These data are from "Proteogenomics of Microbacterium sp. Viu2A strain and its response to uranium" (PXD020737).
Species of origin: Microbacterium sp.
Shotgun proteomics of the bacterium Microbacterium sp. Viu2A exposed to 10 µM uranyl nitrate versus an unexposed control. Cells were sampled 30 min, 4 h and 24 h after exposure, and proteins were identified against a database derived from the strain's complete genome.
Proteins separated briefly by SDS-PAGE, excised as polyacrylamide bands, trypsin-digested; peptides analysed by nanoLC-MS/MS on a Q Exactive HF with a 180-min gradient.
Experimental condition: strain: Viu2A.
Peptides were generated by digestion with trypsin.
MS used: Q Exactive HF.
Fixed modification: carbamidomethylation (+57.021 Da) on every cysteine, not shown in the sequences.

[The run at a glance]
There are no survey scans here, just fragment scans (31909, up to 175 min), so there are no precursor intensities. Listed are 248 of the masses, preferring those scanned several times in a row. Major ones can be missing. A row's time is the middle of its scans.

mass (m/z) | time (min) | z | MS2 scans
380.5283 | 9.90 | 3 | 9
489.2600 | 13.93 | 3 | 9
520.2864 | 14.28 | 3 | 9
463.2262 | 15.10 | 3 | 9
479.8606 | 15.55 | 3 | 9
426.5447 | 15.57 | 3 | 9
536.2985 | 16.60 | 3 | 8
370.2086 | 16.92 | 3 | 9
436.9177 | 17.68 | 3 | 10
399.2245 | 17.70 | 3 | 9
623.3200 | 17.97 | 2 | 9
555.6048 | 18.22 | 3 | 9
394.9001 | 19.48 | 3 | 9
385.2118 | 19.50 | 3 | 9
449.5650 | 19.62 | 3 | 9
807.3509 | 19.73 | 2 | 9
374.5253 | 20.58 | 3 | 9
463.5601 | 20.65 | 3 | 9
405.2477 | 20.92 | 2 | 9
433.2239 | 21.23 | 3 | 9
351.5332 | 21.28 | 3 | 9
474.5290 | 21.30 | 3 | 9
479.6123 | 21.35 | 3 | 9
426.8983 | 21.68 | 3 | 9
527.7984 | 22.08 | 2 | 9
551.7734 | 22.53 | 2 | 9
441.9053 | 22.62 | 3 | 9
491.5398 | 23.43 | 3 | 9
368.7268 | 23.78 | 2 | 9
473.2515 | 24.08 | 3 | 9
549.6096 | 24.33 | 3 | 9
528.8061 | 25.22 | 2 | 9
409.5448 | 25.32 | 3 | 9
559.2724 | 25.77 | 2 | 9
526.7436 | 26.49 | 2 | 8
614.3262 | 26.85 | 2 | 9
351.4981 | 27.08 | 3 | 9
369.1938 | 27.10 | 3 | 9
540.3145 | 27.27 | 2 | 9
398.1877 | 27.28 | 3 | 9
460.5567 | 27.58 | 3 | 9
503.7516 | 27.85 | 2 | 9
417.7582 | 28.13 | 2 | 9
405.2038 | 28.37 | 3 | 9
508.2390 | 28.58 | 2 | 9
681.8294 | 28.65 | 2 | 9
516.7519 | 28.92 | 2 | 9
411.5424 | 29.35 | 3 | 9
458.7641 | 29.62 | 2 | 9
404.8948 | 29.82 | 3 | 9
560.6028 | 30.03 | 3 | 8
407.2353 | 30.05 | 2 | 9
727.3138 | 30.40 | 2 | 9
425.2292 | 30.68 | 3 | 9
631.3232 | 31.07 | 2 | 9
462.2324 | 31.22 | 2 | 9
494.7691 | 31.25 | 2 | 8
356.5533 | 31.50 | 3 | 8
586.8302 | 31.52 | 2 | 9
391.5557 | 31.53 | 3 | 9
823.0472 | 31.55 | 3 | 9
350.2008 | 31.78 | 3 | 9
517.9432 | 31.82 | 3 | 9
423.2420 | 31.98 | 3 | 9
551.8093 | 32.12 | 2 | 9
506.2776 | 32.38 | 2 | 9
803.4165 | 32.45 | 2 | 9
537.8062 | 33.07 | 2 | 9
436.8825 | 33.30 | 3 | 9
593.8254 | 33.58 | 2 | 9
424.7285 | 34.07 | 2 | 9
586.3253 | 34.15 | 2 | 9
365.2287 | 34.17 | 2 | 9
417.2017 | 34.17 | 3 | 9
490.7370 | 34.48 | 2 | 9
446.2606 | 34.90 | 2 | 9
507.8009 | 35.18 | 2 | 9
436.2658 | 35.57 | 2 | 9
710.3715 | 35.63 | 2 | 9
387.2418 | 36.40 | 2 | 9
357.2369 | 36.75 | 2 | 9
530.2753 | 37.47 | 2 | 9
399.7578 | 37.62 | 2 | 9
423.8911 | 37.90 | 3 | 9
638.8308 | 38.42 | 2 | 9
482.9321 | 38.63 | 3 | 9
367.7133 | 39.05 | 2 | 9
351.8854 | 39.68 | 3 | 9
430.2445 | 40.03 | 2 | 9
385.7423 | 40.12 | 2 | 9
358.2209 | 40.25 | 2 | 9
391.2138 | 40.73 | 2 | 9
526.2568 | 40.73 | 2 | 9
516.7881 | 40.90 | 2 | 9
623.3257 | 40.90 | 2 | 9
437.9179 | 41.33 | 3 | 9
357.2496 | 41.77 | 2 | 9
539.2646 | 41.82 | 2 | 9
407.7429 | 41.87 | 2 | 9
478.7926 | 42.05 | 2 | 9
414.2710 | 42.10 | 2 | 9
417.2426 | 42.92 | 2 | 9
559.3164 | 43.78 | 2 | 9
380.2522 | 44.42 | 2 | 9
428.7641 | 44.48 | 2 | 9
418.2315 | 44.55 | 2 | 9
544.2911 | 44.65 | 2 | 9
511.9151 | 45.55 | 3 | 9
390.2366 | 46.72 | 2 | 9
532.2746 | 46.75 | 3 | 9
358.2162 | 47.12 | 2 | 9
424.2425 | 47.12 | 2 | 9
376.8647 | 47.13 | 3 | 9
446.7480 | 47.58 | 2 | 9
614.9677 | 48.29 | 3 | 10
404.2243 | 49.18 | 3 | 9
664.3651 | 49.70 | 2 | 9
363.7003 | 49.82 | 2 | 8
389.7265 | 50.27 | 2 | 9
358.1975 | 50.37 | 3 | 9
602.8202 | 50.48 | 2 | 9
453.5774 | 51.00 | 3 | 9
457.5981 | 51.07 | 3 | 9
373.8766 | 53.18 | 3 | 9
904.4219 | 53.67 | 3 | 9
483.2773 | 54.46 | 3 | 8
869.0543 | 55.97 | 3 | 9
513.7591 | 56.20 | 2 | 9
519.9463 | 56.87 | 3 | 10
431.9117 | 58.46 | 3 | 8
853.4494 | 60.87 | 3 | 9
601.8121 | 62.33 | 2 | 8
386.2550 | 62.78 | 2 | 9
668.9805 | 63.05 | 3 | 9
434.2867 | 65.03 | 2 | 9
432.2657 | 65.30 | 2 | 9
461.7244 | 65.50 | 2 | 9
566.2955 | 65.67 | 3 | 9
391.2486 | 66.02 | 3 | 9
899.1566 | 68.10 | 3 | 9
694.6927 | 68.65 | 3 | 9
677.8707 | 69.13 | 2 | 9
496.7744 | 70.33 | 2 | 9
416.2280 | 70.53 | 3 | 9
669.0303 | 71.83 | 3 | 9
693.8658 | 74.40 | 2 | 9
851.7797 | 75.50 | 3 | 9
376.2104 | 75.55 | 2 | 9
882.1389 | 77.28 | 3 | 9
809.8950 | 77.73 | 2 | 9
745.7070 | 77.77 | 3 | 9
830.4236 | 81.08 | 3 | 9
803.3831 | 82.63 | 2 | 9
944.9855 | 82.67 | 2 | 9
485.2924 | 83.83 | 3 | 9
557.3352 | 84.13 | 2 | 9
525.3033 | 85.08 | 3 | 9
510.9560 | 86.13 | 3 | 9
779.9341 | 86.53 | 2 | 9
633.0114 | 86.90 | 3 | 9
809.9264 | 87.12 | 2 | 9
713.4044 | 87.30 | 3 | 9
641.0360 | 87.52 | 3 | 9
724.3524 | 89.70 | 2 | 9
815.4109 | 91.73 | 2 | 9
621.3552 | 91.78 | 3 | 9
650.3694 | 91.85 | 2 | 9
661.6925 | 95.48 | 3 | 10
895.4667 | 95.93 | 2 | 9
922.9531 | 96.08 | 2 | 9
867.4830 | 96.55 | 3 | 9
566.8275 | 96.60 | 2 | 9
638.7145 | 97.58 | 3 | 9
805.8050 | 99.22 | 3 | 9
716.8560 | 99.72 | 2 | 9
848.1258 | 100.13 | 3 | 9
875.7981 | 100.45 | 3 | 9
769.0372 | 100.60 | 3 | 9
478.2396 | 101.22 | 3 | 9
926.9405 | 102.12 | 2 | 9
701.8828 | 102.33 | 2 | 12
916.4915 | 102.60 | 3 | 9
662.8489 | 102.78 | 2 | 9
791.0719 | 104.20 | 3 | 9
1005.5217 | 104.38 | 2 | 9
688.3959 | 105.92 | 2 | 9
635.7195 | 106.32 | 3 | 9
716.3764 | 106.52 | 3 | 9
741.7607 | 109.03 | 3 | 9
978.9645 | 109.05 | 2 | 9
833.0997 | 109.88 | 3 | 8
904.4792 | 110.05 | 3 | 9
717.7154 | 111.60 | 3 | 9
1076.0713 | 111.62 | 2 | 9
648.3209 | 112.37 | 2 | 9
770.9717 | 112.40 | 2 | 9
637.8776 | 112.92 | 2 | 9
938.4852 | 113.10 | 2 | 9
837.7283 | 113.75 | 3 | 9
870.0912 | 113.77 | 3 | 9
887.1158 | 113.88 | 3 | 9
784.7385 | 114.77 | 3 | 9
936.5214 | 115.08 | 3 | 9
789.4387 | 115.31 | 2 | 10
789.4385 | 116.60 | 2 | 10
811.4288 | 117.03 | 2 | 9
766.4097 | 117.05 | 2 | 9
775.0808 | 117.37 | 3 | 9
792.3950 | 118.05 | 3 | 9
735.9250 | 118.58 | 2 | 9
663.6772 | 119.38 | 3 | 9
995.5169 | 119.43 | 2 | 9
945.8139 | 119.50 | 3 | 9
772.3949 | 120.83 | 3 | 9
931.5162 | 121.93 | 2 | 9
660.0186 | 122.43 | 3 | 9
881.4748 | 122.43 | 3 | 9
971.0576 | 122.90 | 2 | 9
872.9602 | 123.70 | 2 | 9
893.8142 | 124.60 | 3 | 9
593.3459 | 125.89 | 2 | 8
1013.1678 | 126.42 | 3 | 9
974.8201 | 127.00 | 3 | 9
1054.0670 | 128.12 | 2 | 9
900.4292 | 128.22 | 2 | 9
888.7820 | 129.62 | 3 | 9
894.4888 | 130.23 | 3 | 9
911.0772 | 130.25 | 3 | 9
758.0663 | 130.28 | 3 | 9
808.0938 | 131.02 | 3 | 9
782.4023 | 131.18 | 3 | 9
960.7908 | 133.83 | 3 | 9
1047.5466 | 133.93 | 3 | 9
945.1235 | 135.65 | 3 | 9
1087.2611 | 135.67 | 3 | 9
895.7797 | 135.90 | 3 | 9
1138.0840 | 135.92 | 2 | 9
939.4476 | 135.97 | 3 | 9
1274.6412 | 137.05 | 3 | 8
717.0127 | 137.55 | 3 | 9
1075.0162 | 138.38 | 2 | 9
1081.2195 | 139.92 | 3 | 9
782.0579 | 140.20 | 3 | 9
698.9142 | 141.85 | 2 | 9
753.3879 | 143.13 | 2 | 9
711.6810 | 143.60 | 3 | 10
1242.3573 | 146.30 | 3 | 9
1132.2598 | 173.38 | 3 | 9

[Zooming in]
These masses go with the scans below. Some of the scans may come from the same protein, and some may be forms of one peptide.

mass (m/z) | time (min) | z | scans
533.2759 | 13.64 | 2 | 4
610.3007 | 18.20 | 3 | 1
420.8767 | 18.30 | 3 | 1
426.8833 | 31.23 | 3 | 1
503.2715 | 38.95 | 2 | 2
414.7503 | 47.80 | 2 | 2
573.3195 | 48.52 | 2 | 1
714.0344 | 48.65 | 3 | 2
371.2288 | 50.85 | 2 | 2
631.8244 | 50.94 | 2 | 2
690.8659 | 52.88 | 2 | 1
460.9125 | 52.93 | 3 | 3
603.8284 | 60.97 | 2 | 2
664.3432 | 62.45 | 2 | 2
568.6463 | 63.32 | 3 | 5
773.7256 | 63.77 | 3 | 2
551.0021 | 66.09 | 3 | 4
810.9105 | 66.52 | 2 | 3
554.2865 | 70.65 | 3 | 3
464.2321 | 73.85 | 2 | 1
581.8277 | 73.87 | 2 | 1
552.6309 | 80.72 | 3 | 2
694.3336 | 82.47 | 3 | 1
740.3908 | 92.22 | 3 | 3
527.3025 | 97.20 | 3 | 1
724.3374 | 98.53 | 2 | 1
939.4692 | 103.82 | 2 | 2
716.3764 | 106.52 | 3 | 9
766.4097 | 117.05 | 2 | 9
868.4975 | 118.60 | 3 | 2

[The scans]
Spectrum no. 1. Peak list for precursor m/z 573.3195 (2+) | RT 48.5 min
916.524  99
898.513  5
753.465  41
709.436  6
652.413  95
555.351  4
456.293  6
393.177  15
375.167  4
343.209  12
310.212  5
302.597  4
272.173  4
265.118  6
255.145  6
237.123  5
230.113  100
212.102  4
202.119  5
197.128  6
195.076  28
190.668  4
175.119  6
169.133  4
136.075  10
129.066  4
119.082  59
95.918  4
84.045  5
Identified fragments: 84.05 = imm. Q-NH3; 136.08 = imm. Y; 169.13 = PV-CO internal; 175.12 = y1; 197.13 = PV internal; 202.12 = a2; 212.10 = b2-H2O; 230.11 = b2; 237.12 = YT-CO internal; 255.15 = y2-NH3; 265.12 = YT internal; 272.17 = y2; 310.21 = PVI internal; 343.21 = y3; 375.17 = b3-H2O; 393.18 = b3; 456.29 = y4; 652.41 = y6; 753.47 = y7; 898.51 = y8-H2O; 916.52 = y8
Candidate: TQYTPVIAPR
Conf.: firm, 99%
Protein: D-inositol 3-phosphate glycosyltransferase (F6W70_00955, A0AAD3X2S0, Microbacterium maritypicum)

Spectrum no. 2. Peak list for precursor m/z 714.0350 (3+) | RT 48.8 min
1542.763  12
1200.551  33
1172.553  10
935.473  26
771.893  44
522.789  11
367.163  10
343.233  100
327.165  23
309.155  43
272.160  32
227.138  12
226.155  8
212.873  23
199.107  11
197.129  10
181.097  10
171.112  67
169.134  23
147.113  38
Identified fragments: 147.11 = y1; 169.13 = PV-CO internal; 171.11 = b2; 181.10 = TP-H2O internal; 197.13 = PV internal; 199.11 = TP internal; 272.16 = b3; 309.16 = PTQ-H2O internal; 327.17 = PTQ internal; 343.23 = y3; 522.79 = y9++; 771.89 = y15++; 1542.76 = y15
Candidate: GLTPTQPSAAGDDRTESIPVK
Conf.: good, 90%
Protein: Dihydrolipoamide acetyltransferase component of pyruvate dehydrogenase complex (MLI01_03260, A0A4Y4B106, Microbacterium maritypicum)

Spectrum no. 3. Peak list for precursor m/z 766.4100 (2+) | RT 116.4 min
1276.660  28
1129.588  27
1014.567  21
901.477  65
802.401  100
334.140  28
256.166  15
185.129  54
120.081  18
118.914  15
Identified fragments: 120.08 = imm. F; 185.13 = b2; 256.17 = b3; 334.14 = AFD internal; 802.40 = y7; 901.48 = y8; 1014.57 = y9; 1129.59 = y10; 1276.66 = y11
Candidate: LAAFDLVAEAENLR
Conf.: good, 90%
Protein: DNA-directed RNA polymerase subunit beta' (rpoC, A0A4Y4B5L0, Microbacterium maritypicum)

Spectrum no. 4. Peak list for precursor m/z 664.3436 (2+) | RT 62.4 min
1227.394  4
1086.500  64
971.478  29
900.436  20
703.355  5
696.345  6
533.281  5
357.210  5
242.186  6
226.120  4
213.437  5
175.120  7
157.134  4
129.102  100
Identified fragments: 175.12 = y1; 242.19 = b2; 357.21 = b3; 533.28 = y4; 696.35 = y5; 900.44 = y7; 971.48 = y8; 1086.50 = y9
Candidate: IKDAGFYWATR
Conf.: firm, 99%
Protein: DNA-directed RNA polymerase subunit beta' (rpoC, A0A4Y4B5L0, Microbacterium maritypicum)

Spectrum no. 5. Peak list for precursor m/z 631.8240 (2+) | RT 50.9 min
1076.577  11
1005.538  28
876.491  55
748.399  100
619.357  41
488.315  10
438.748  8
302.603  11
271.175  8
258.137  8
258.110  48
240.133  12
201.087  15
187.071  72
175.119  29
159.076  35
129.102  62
Identified fragments: 159.08 = a2; 175.12 = y1; 187.07 = b2; 201.09 = AE internal; 258.11 = b3; 271.18 = y2-NH3; 438.75 = y7++; 488.32 = y4; 619.36 = y5; 748.40 = y6; 876.49 = y7; 1005.54 = y8; 1076.58 = y9
Candidate: DAAEKEMSLIR
Conf.: firm, 99%
Protein: DNA-directed RNA polymerase subunit beta' (rpoC, A0A4Y4B5L0, Microbacterium maritypicum)

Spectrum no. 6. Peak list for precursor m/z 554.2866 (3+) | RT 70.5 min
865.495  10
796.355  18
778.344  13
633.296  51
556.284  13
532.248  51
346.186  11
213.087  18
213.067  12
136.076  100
Identified fragments: 136.08 = imm. Y; 346.19 = y3; 532.25 = y5; 556.28 = b5; 633.30 = y6; 778.34 = y7-H2O; 796.36 = y7; 865.50 = b8
Candidate: LSAHFPVLYTGENGR
Conf.: good, 90%
Protein: Glycine dehydrogenase (decarboxylating) (gcvP, A0AAJ5SK22, Microbacterium maritypicum)

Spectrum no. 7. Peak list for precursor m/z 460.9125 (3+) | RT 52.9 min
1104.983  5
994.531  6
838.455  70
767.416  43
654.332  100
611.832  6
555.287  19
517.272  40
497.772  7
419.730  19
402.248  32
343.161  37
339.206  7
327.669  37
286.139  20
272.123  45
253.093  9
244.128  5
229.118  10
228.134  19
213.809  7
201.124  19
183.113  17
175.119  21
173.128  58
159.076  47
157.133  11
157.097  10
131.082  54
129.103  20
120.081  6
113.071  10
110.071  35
Identified fragments: 110.07 = imm. H; 129.10 = GV-CO internal; 131.08 = a2; 157.10 = GV internal; 159.08 = b2; 173.13 = SL-CO internal; 175.12 = y1; 183.11 = SL-H2O internal; 201.12 = SL internal; 228.13 = IN internal; 229.12 = LD internal; 253.09 = HD internal; 272.12 = DGV internal; 286.14 = LDG internal; 327.67 = y5++; 343.16 = DIN internal; 402.25 = y3; 419.73 = y7++; 497.77 = y9++; 517.27 = y4; 555.29 = y10++; 611.83 = y11++; 654.33 = y5; 767.42 = y6; 838.46 = y7; 994.53 = y9
Candidate: ASLDGVAIHDINR
Conf.: firm, 99%
Protein: D-inositol 3-phosphate glycosyltransferase (F6W70_00955, A0AAD3X2S0, Microbacterium maritypicum)

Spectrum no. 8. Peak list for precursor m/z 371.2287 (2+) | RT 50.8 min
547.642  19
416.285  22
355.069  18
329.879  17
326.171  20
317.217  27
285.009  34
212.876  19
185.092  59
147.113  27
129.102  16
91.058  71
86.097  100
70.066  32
Identified fragments: 70.07 = imm. P; 86.10 = imm. L/I; 129.10 = y1-H2O; 147.11 = y1; 185.09 = a2; 317.22 = y3; 326.17 = b3; 416.29 = y4
Candidate: DPLVGLK
Conf.: good, 95%
Protein: DNA-directed RNA polymerase subunit beta' (rpoC, A0A4Y4B5L0, Microbacterium maritypicum)

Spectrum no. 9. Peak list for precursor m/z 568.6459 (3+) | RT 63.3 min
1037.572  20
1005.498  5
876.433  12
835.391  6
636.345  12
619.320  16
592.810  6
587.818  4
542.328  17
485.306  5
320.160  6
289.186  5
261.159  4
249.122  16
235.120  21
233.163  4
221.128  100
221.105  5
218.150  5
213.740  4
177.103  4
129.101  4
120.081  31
Identified fragments: 120.08 = imm. F; 129.10 = y1-H2O; 218.15 = y2; 221.13 = a2; 235.12 = PH internal; 249.12 = b2; 289.19 = y3; 320.16 = b3; 485.31 = y5; 542.33 = y6; 587.82 = y14++; 636.35 = y15++; 1037.57 = y13
Candidate: TFAIPHGGGGPGIGPVAAK
Conf.: firm, 99%
Protein: Glycine dehydrogenase (decarboxylating) (gcvP, A0AAJ5SK22, Microbacterium maritypicum)

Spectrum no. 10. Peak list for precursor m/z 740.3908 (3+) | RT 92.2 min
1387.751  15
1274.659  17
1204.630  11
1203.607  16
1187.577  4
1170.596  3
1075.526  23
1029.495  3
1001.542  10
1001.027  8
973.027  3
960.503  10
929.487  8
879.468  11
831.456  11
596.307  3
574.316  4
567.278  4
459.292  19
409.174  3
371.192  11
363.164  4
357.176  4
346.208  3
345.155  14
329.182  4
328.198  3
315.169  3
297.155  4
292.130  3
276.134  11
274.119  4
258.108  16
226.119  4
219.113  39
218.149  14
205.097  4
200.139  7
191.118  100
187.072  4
Identified fragments: 187.07 = GE internal; 191.12 = a2; 200.14 = y2-H2O; 205.10 = FG internal; 218.15 = y2; 219.11 = b2; 258.11 = GEA internal; 274.12 = FGS-H2O internal; 276.13 = b3; 292.13 = FGS internal; 315.17 = AKD internal; 328.20 = y3-H2O; 329.18 = y3-NH3; 345.16 = b4-H2O; 346.21 = y3; 357.18 = DLQ internal; 363.16 = b4; 371.19 = GEAI internal; 459.29 = y4; 574.32 = y5; 831.46 = y8; 879.47 = y17++; 960.50 = y9; 1001.03 = y20++; 1075.53 = y10; 1274.66 = y12; 1387.75 = y13
Candidate: AFGSVGEAILAKDEGSLDLQAK
Conf.: firm, 99%
Protein: DNA-directed RNA polymerase subunit beta' (rpoC, A0A4Y4B5L0, Microbacterium maritypicum)

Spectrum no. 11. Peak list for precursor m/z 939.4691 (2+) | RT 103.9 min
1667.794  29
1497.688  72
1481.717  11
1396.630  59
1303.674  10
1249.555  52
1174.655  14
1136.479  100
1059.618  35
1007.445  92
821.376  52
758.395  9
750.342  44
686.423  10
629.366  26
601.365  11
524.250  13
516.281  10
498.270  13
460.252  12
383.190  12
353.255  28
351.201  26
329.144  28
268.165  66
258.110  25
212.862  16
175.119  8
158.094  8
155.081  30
Identified fragments: 155.08 = PG internal; 158.09 = y1-NH3; 175.12 = y1; 268.17 = b3; 516.28 = PGLTF internal; 524.25 = y4; 629.37 = b6; 750.34 = y6; 821.38 = y7; 1007.45 = y9; 1136.48 = y10; 1249.56 = y11; 1396.63 = y12; 1497.69 = y13; 1667.79 = y15
Candidate: IPGLTFLEGEAPEGYER
Conf.: firm, 99%
Protein: DNA-directed RNA polymerase subunit beta' (rpoC, A0A4Y4B5L0, Microbacterium maritypicum)
Further peaks fit a co-eluting peptide: QEAVFEDPYILIANQK, 2+, precursor 939.49. Ions: 258.11 = b2; 329.14 = b3; 460.25 = y4; 686.42 = y6; 1059.62 = y9

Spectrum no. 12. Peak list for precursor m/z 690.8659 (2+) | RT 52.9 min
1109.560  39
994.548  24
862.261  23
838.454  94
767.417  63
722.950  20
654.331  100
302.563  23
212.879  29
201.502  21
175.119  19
The same neutral mass as scan 7, in a different charge state and at about the same time. The peaks in common include scan 7's y1, y5, y6, y7 and y9.
Identified fragments: 175.12 = y1; 654.33 = y5; 767.42 = y6; 838.45 = y7; 994.55 = y9; 1109.56 = y10
Candidate: ASLDGVAIHDINR
Conf.: firm, 99%
Protein: D-inositol 3-phosphate glycosyltransferase (F6W70_00955, A0AAD3X2S0, Microbacterium maritypicum)

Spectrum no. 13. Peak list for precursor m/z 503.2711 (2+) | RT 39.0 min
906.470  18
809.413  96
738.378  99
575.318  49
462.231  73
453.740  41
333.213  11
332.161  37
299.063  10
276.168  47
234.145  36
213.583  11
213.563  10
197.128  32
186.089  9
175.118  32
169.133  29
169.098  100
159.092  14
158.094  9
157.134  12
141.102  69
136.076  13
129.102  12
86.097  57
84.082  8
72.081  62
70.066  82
Identified fragments: 70.07 = imm. P; 72.08 = imm. V; 86.10 = imm. L/I; 136.08 = imm. Y; 141.10 = PA-CO internal; 158.09 = y1-NH3; 169.10 = PA internal; 169.13 = a2; 175.12 = y1; 197.13 = b2; 276.17 = y2; 332.16 = PAY internal; 453.74 = y8++; 462.23 = y4; 575.32 = y5; 738.38 = y6; 809.41 = y7; 906.47 = y8
Candidate: VPAYIGETR
Conf.: firm, 99%
Protein: Aminoglycoside phosphotransferase domain-containing protein (MLI01_17330, A0A4Y4B521, Microbacterium maritypicum)

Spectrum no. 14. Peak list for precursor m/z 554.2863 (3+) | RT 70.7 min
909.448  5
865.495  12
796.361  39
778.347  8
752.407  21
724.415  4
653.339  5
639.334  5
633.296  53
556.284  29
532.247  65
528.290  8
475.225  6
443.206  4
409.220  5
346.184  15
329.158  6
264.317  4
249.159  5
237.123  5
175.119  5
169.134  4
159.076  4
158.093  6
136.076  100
The same precursor as scan 6 and at about the same time. Recurring here: that scan's b5, b8, y3, y5, y6 and y7.
Identified fragments: 136.08 = imm. Y; 158.09 = y1-NH3; 159.08 = SA internal; 175.12 = y1; 329.16 = y3-NH3; 346.18 = y3; 409.22 = b4; 443.21 = SAHF internal; 475.23 = y4; 528.29 = a5; 532.25 = y5; 556.28 = b5; 633.30 = y6; 653.34 = b6; 724.42 = a7; 752.41 = b7; 778.35 = y7-H2O; 796.36 = y7; 865.50 = b8; 909.45 = y8
Candidate: LSAHFPVLYTGENGR
Conf.: firm, 99%
Protein: Glycine dehydrogenase (decarboxylating) (gcvP, A0AAJ5SK22, Microbacterium maritypicum)

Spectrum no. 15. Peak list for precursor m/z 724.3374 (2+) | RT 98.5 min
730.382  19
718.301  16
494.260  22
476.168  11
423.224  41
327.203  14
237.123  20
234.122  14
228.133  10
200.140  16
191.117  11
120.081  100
Identified fragments: 120.08 = imm. F; 200.14 = a2; 228.13 = b2; 237.12 = y2; 327.20 = b3; 423.22 = PPVE internal; 494.26 = PPVEA internal; 718.30 = b6; 730.38 = y7
Candidate: NLVCACPPVEAFA
Conf.: good, 90%
Protein: Glycine dehydrogenase (decarboxylating) (gcvP, A0AAJ5SK22, Microbacterium maritypicum)

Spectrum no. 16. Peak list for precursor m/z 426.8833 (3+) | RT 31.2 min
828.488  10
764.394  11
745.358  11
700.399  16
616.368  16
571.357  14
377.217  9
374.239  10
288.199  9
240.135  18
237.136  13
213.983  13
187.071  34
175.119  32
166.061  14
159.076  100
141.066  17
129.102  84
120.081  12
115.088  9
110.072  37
Compared with scan 5, the neutral mass is about 15.99 Da heavier. Shared peaks include that scan's b2 and y1. Shifted by that mass: that scan's y6 to 764.39.
Identified fragments: 159.08 = a2; 175.12 = y1; 187.07 = b2; 288.20 = y2; 571.36 = y5-CH4SO; 700.40 = y6-CH4SO; 764.39 = y6; 828.49 = y7-CH4SO
Candidate: DAAEKEM[+15.9949]SLIR
Conf.: good, 90%
Protein: DNA-directed RNA polymerase subunit beta' (rpoC, A0A4Y4B5L0, Microbacterium maritypicum)

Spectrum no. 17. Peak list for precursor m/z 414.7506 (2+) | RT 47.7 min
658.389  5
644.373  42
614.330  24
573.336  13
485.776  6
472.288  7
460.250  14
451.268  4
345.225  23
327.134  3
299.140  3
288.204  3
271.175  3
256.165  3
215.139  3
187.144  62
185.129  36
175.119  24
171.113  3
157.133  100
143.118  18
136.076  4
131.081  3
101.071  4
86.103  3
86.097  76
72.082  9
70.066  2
Identified fragments: 72.08 = imm. V; 86.10 = imm. L/I; 143.12 = VA-CO internal; 157.13 = a2; 171.11 = VA internal; 175.12 = y1; 185.13 = b2; 256.17 = b3; 345.23 = y3; 460.25 = y4; 573.34 = y5; 644.37 = y6
Candidate: AIALDVAR
Conf.: firm, 99%
Protein: Glycine dehydrogenase (decarboxylating) (gcvP, A0AAJ5SK22, Microbacterium maritypicum)

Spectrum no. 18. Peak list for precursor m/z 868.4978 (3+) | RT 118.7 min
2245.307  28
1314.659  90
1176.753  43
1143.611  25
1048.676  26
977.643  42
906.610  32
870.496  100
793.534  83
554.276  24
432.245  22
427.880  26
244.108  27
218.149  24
Identified fragments: 218.15 = y2; 432.25 = y4; 793.53 = b7; 870.50 = y8; 906.61 = b8; 977.64 = b9; 1048.68 = b10; 1176.75 = b11; 1314.66 = y13
Candidate: IRPVLTLLAAQLGDGNTPEVIDVAK
Conf.: good, 90%
Protein: Polyprenyl synthetase family protein (F6W70_02825, A0AAD3X3J1, Microbacterium maritypicum)

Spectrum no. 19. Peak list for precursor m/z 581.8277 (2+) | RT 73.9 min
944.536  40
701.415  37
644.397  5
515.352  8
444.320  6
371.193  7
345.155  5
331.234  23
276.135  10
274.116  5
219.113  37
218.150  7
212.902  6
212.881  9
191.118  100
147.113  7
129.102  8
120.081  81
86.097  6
Relative to scan 10, the neutral mass is about 1056.51 Da lighter. Recurring here: scan 10's b2, b3 and y2. Shifted by that mass: scan 10's y13 to 331.23 (y3 here).
Identified fragments: 86.10 = imm. L/I; 120.08 = imm. F; 129.10 = y1-H2O; 147.11 = y1; 191.12 = a2; 218.15 = y2; 219.11 = b2; 276.14 = b3; 331.23 = y3; 345.16 = b4-H2O; 371.19 = GEAI internal; 444.32 = y4; 515.35 = y5; 644.40 = y6; 701.42 = y7; 944.54 = y10
Candidate: AFGSVGEAILAK
Conf.: firm, 99%
Protein: DNA-directed RNA polymerase subunit beta' (rpoC, A0A4Y4B5L0, Microbacterium maritypicum)

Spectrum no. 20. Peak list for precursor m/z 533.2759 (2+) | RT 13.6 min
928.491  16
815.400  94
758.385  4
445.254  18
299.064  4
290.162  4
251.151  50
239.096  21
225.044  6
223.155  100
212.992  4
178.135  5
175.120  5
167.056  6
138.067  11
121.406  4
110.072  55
Identified fragments: 110.07 = imm. H; 175.12 = y1; 223.16 = a2; 251.15 = b2; 290.16 = b3-H2O; 445.25 = y4; 758.39 = y7; 815.40 = y8; 928.49 = y9
Candidate: HIGPTDAAQR
Conf.: firm, 99%
Protein: Glycine dehydrogenase (decarboxylating) (gcvP, A0AAJ5SK22, Microbacterium maritypicum)

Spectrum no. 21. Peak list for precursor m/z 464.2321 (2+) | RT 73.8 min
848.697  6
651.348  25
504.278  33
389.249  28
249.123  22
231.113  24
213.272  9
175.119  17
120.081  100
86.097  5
Identified fragments: 86.10 = imm. L/I; 120.08 = imm. F; 175.12 = y1; 249.12 = a2; 389.25 = y3; 504.28 = y4; 651.35 = y5
Candidate: EFFDTLR
Conf.: firm, 99%
Protein: Glycine dehydrogenase (decarboxylating) (gcvP, A0AAJ5SK22, Microbacterium maritypicum)

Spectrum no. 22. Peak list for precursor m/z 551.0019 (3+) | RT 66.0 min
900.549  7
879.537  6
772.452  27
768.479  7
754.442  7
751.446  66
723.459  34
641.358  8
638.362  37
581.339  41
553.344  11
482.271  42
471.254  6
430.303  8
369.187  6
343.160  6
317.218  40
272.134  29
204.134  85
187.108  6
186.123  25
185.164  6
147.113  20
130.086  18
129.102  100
Identified fragments: 129.10 = y1-H2O; 130.09 = y1-NH3; 147.11 = y1; 186.12 = y2-H2O; 187.11 = y2-NH3; 204.13 = y2; 272.13 = b2; 317.22 = y3; 343.16 = ENV internal; 369.19 = b3; 430.30 = y4; 471.25 = KENV internal; 482.27 = b4; 553.34 = a5; 581.34 = b5; 638.36 = b6; 751.45 = b7; 754.44 = y7-H2O; 772.45 = y7; 879.54 = b8; 900.55 = y8
Candidate: RDPLVGLKENVIIGK
Conf.: firm, 99%
Protein: DNA-directed RNA polymerase subunit beta' (rpoC, A0A4Y4B5L0, Microbacterium maritypicum)

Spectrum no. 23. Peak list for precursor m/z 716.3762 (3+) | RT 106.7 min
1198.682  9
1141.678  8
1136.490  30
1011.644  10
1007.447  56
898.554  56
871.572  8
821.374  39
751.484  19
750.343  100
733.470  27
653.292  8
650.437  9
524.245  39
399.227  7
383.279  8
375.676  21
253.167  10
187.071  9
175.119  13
Against scan 11, this peptide measures about 269.18 Da heavier. Recurring here: that scan's y1, y4, y6, y7, y9 and y10. Moved by the same mass: that scan's b6 to 898.55 (b8 here).
Identified fragments: 175.12 = y1; 187.07 = EG internal; 253.17 = b2-NH3; 375.68 = y6++; 383.28 = b3; 524.25 = y4; 650.44 = b6; 653.29 = y5; 733.47 = b7-H2O; 750.34 = y6; 751.48 = b7; 821.37 = y7; 898.55 = b8; 1007.45 = y9; 1011.64 = b9; 1136.49 = y10
Candidate: IRIPGLTFLEGEAPEGYER
Conf.: firm, 99%
Protein: DNA-directed RNA polymerase subunit beta' (rpoC, A0A4Y4B5L0, Microbacterium maritypicum)

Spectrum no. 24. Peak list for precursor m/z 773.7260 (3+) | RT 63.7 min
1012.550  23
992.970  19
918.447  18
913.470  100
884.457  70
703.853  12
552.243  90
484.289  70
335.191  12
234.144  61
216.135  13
Identified fragments: 216.14 = y2-H2O; 234.14 = y2; 335.19 = y3; 484.29 = b4; 552.24 = y5; 703.85 = y12++; 884.46 = b15++; 913.47 = b8; 918.45 = y16++; 1012.55 = b9
Candidate: RLVDVSQDVIIREEDCGTSK
Conf.: good, 90%
Protein: DNA-directed RNA polymerase subunit beta' (rpoC, A0A4Y4B5L0, Microbacterium maritypicum)

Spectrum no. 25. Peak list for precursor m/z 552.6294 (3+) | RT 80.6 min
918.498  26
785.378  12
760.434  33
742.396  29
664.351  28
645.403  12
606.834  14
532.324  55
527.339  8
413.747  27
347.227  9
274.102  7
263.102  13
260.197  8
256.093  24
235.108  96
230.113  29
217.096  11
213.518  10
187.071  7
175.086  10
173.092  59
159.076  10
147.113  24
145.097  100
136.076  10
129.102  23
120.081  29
Identified fragments: 145.10 = a2; 159.08 = SA internal; 173.09 = b2; 187.07 = DA internal; 230.11 = b3; 256.09 = DSA-H2O internal; 274.10 = DSA internal; 413.75 = y7++; 527.34 = y4; 606.83 = y11++; 664.35 = y12++; 742.40 = y14++
Candidate: TAGVDSALDALDRVPR
Conf.: good, 90%
Protein: Aminoglycoside phosphotransferase domain-containing protein (MLI01_17330, A0A4Y4B521, Microbacterium maritypicum)

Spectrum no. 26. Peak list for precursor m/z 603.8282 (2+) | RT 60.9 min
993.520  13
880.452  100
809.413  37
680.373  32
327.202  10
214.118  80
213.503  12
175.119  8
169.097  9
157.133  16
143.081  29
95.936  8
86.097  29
Identified fragments: 86.10 = imm. L/I; 143.08 = b2; 175.12 = y1; 214.12 = b3; 327.20 = b4; 680.37 = y6; 809.41 = y7; 880.45 = y8
Candidate: AAAIAESFTVAR
Conf.: firm, 99%
Protein: Phosphoenolpyruvate carboxylase (ppc, A0A4Y4BB56, Microbacterium maritypicum)

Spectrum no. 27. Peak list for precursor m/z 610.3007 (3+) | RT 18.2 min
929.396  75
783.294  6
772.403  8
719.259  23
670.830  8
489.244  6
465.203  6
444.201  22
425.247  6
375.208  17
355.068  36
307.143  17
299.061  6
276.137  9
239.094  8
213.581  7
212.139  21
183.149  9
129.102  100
Identified fragments: 129.10 = y1-H2O; 212.14 = b2-CH4SO; 276.14 = b2; 307.14 = y2; 375.21 = b3; 444.20 = y3; 465.20 = y7++; 489.24 = b4; 670.83 = y11++; 719.26 = y5; 772.40 = b7; 783.29 = PICDHC internal; 929.40 = y7
Candidate: M[+15.9949]KVNPSVKPICDHCK
Conf.: firm, 99%
Protein: 50S ribosomal protein L36 (rpmJ, A0ACD4B4N1, Microbacterium maritypicum)

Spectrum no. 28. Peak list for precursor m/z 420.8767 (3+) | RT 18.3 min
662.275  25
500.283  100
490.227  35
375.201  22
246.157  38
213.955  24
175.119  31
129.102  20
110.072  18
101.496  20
Identified fragments: 175.12 = y1; 246.16 = y2; 375.20 = y3; 490.23 = y4; 500.28 = b4; 662.28 = y6
Candidate: LRTEVGDDEAR
Conf.: firm, 99%
Protein: Phosphoenolpyruvate carboxylase (ppc, A0A4Y4BB56, Microbacterium maritypicum)

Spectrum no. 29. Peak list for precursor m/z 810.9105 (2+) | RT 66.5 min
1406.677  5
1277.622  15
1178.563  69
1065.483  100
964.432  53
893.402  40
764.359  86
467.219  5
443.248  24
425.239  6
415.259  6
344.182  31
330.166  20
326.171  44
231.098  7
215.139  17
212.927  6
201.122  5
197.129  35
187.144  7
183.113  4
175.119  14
Identified fragments: none
Candidate: no confident match

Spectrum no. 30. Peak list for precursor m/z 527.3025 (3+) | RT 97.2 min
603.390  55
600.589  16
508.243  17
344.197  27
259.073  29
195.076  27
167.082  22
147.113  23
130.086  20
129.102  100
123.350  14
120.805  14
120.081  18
Identified fragments: 120.08 = imm. F; 129.10 = y1-H2O; 130.09 = y1-NH3; 147.11 = y1; 259.07 = b2-NH3; 344.20 = PFV internal; 603.39 = y5
Candidate: QM[+15.9949]ALELFKPFVIK
Conf.: tentative, 60%
Protein: DNA-directed RNA polymerase subunit beta' (rpoC, A0A4Y4B5L0, Microbacterium maritypicum), if the peptide is right

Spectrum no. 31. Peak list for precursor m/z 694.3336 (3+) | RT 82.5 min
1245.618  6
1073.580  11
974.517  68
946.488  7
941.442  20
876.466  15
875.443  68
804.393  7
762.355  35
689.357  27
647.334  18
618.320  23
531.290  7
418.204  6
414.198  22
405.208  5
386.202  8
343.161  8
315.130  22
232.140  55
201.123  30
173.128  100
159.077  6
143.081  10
Identified fragments: 159.08 = SA internal; 173.13 = a2; 201.12 = b2; 232.14 = y2; 386.20 = y8-NH3++; 418.20 = y4; 531.29 = y5; 618.32 = y6; 689.36 = y7; 804.39 = y16++; 946.49 = y10
Candidate: SLSADGEGRFDSAVASLADGR
Conf.: good, 90%
Protein: Aminoglycoside phosphotransferase domain-containing protein (MLI01_17330, A0A4Y4B521, Microbacterium maritypicum)
Further peaks fit a co-eluting peptide: AAGDVVLDEITER, 2+, precursor 694.36. Ions: 143.08 = b2; 315.13 = b4; 405.21 = y3; 414.20 = b5; 647.33 = y5; 875.44 = y7; 974.52 = y8; 1073.58 = y9

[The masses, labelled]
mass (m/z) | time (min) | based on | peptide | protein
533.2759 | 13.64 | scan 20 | HIGPTDAAQR | gcvP
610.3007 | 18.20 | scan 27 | M[+15.9949]KVNPSVKPICDHCK | rpmJ
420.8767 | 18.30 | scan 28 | LRTEVGDDEAR | ppc
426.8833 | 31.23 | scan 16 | DAAEKEM[+15.9949]SLIR | rpoC
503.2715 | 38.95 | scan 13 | VPAYIGETR | Aminoglycoside phosphotransferase domain-containing protein (A0A4Y4B521)
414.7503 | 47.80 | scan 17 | AIALDVAR | gcvP
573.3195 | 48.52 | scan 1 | TQYTPVIAPR | D-inositol 3-phosphate glycosyltransferase (A0AAD3X2S0)
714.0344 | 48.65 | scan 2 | GLTPTQPSAAGDDRTESIPVK | Dihydrolipoamide acetyltransferase component of pyruvate dehydrogenase complex (A0A4Y4B106)
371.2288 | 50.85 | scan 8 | DPLVGLK | rpoC
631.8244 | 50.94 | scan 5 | DAAEKEMSLIR | rpoC
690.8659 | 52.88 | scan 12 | ASLDGVAIHDINR | D-inositol 3-phosphate glycosyltransferase (A0AAD3X2S0)
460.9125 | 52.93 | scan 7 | ASLDGVAIHDINR | D-inositol 3-phosphate glycosyltransferase (A0AAD3X2S0)
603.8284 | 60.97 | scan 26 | AAAIAESFTVAR | ppc
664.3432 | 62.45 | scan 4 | IKDAGFYWATR | rpoC
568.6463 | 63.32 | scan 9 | TFAIPHGGGGPGIGPVAAK | gcvP
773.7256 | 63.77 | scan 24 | RLVDVSQDVIIREEDCGTSK | rpoC
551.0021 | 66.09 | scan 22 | RDPLVGLKENVIIGK | rpoC
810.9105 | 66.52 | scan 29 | not assigned | -
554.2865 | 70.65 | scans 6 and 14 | LSAHFPVLYTGENGR | gcvP
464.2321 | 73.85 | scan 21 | EFFDTLR | gcvP
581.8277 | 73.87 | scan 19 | AFGSVGEAILAK | rpoC
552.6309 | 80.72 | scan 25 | TAGVDSALDALDRVPR | Aminoglycoside phosphotransferase domain-containing protein (A0A4Y4B521)
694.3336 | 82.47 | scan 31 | SLSADGEGRFDSAVASLADGR | Aminoglycoside phosphotransferase domain-containing protein (A0A4Y4B521)
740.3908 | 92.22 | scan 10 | AFGSVGEAILAKDEGSLDLQAK | rpoC
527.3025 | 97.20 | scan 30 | QM[+15.9949]ALELFKPFVIK (uncertain) | rpoC, if the peptide is right
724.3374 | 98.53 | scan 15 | NLVCACPPVEAFA | gcvP
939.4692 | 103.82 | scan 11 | IPGLTFLEGEAPEGYER | rpoC
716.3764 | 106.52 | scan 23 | IRIPGLTFLEGEAPEGYER | rpoC
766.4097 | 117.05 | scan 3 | LAAFDLVAEAENLR | rpoC
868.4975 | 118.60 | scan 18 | IRPVLTLLAAQLGDGNTPEVIDVAK | Polyprenyl synthetase family protein (A0AAD3X3J1)

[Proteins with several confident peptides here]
- Scans 1, 7 and 12: 2 peptides of D-inositol 3-phosphate glycosyltransferase (F6W70_00955, A0AAD3X2S0, Microbacterium maritypicum). These scans cover residues 219-228 and 382-394 of its 410 residues.
- Scans 3, 4, 5, 8, 10, 11, 16, 19, 22, 23 and 24: 10 peptides of DNA-directed RNA polymerase subunit beta' (rpoC, A0A4Y4B5L0, Microbacterium maritypicum). These scans cover residues 199-209, 265-278, 601-622, 625-643, 699-709, 859-878 and 1215-1229 of its 1291 residues. Scan 30 may belong here too.
- Scans 6, 9, 14, 15, 17, 20 and 21: 6 peptides of Glycine dehydrogenase (decarboxylating) (gcvP, A0AAJ5SK22, Microbacterium maritypicum). These scans cover residues 26-35, 383-390, 410-416, 730-748, 821-835 and 973-985 of its 985 residues.
- Scans 13, 25 and 31: 3 peptides of Aminoglycoside phosphotransferase domain-containing protein (MLI01_17330, A0A4Y4B521, Microbacterium maritypicum). These scans cover residues 50-70, 108-116 and 340-355 of its 477 residues.
- Scans 26 and 28: 2 peptides of Phosphoenolpyruvate carboxylase (ppc, A0A4Y4BB56, Microbacterium maritypicum). These scans cover residues 81-92 and 142-152 of its 897 residues.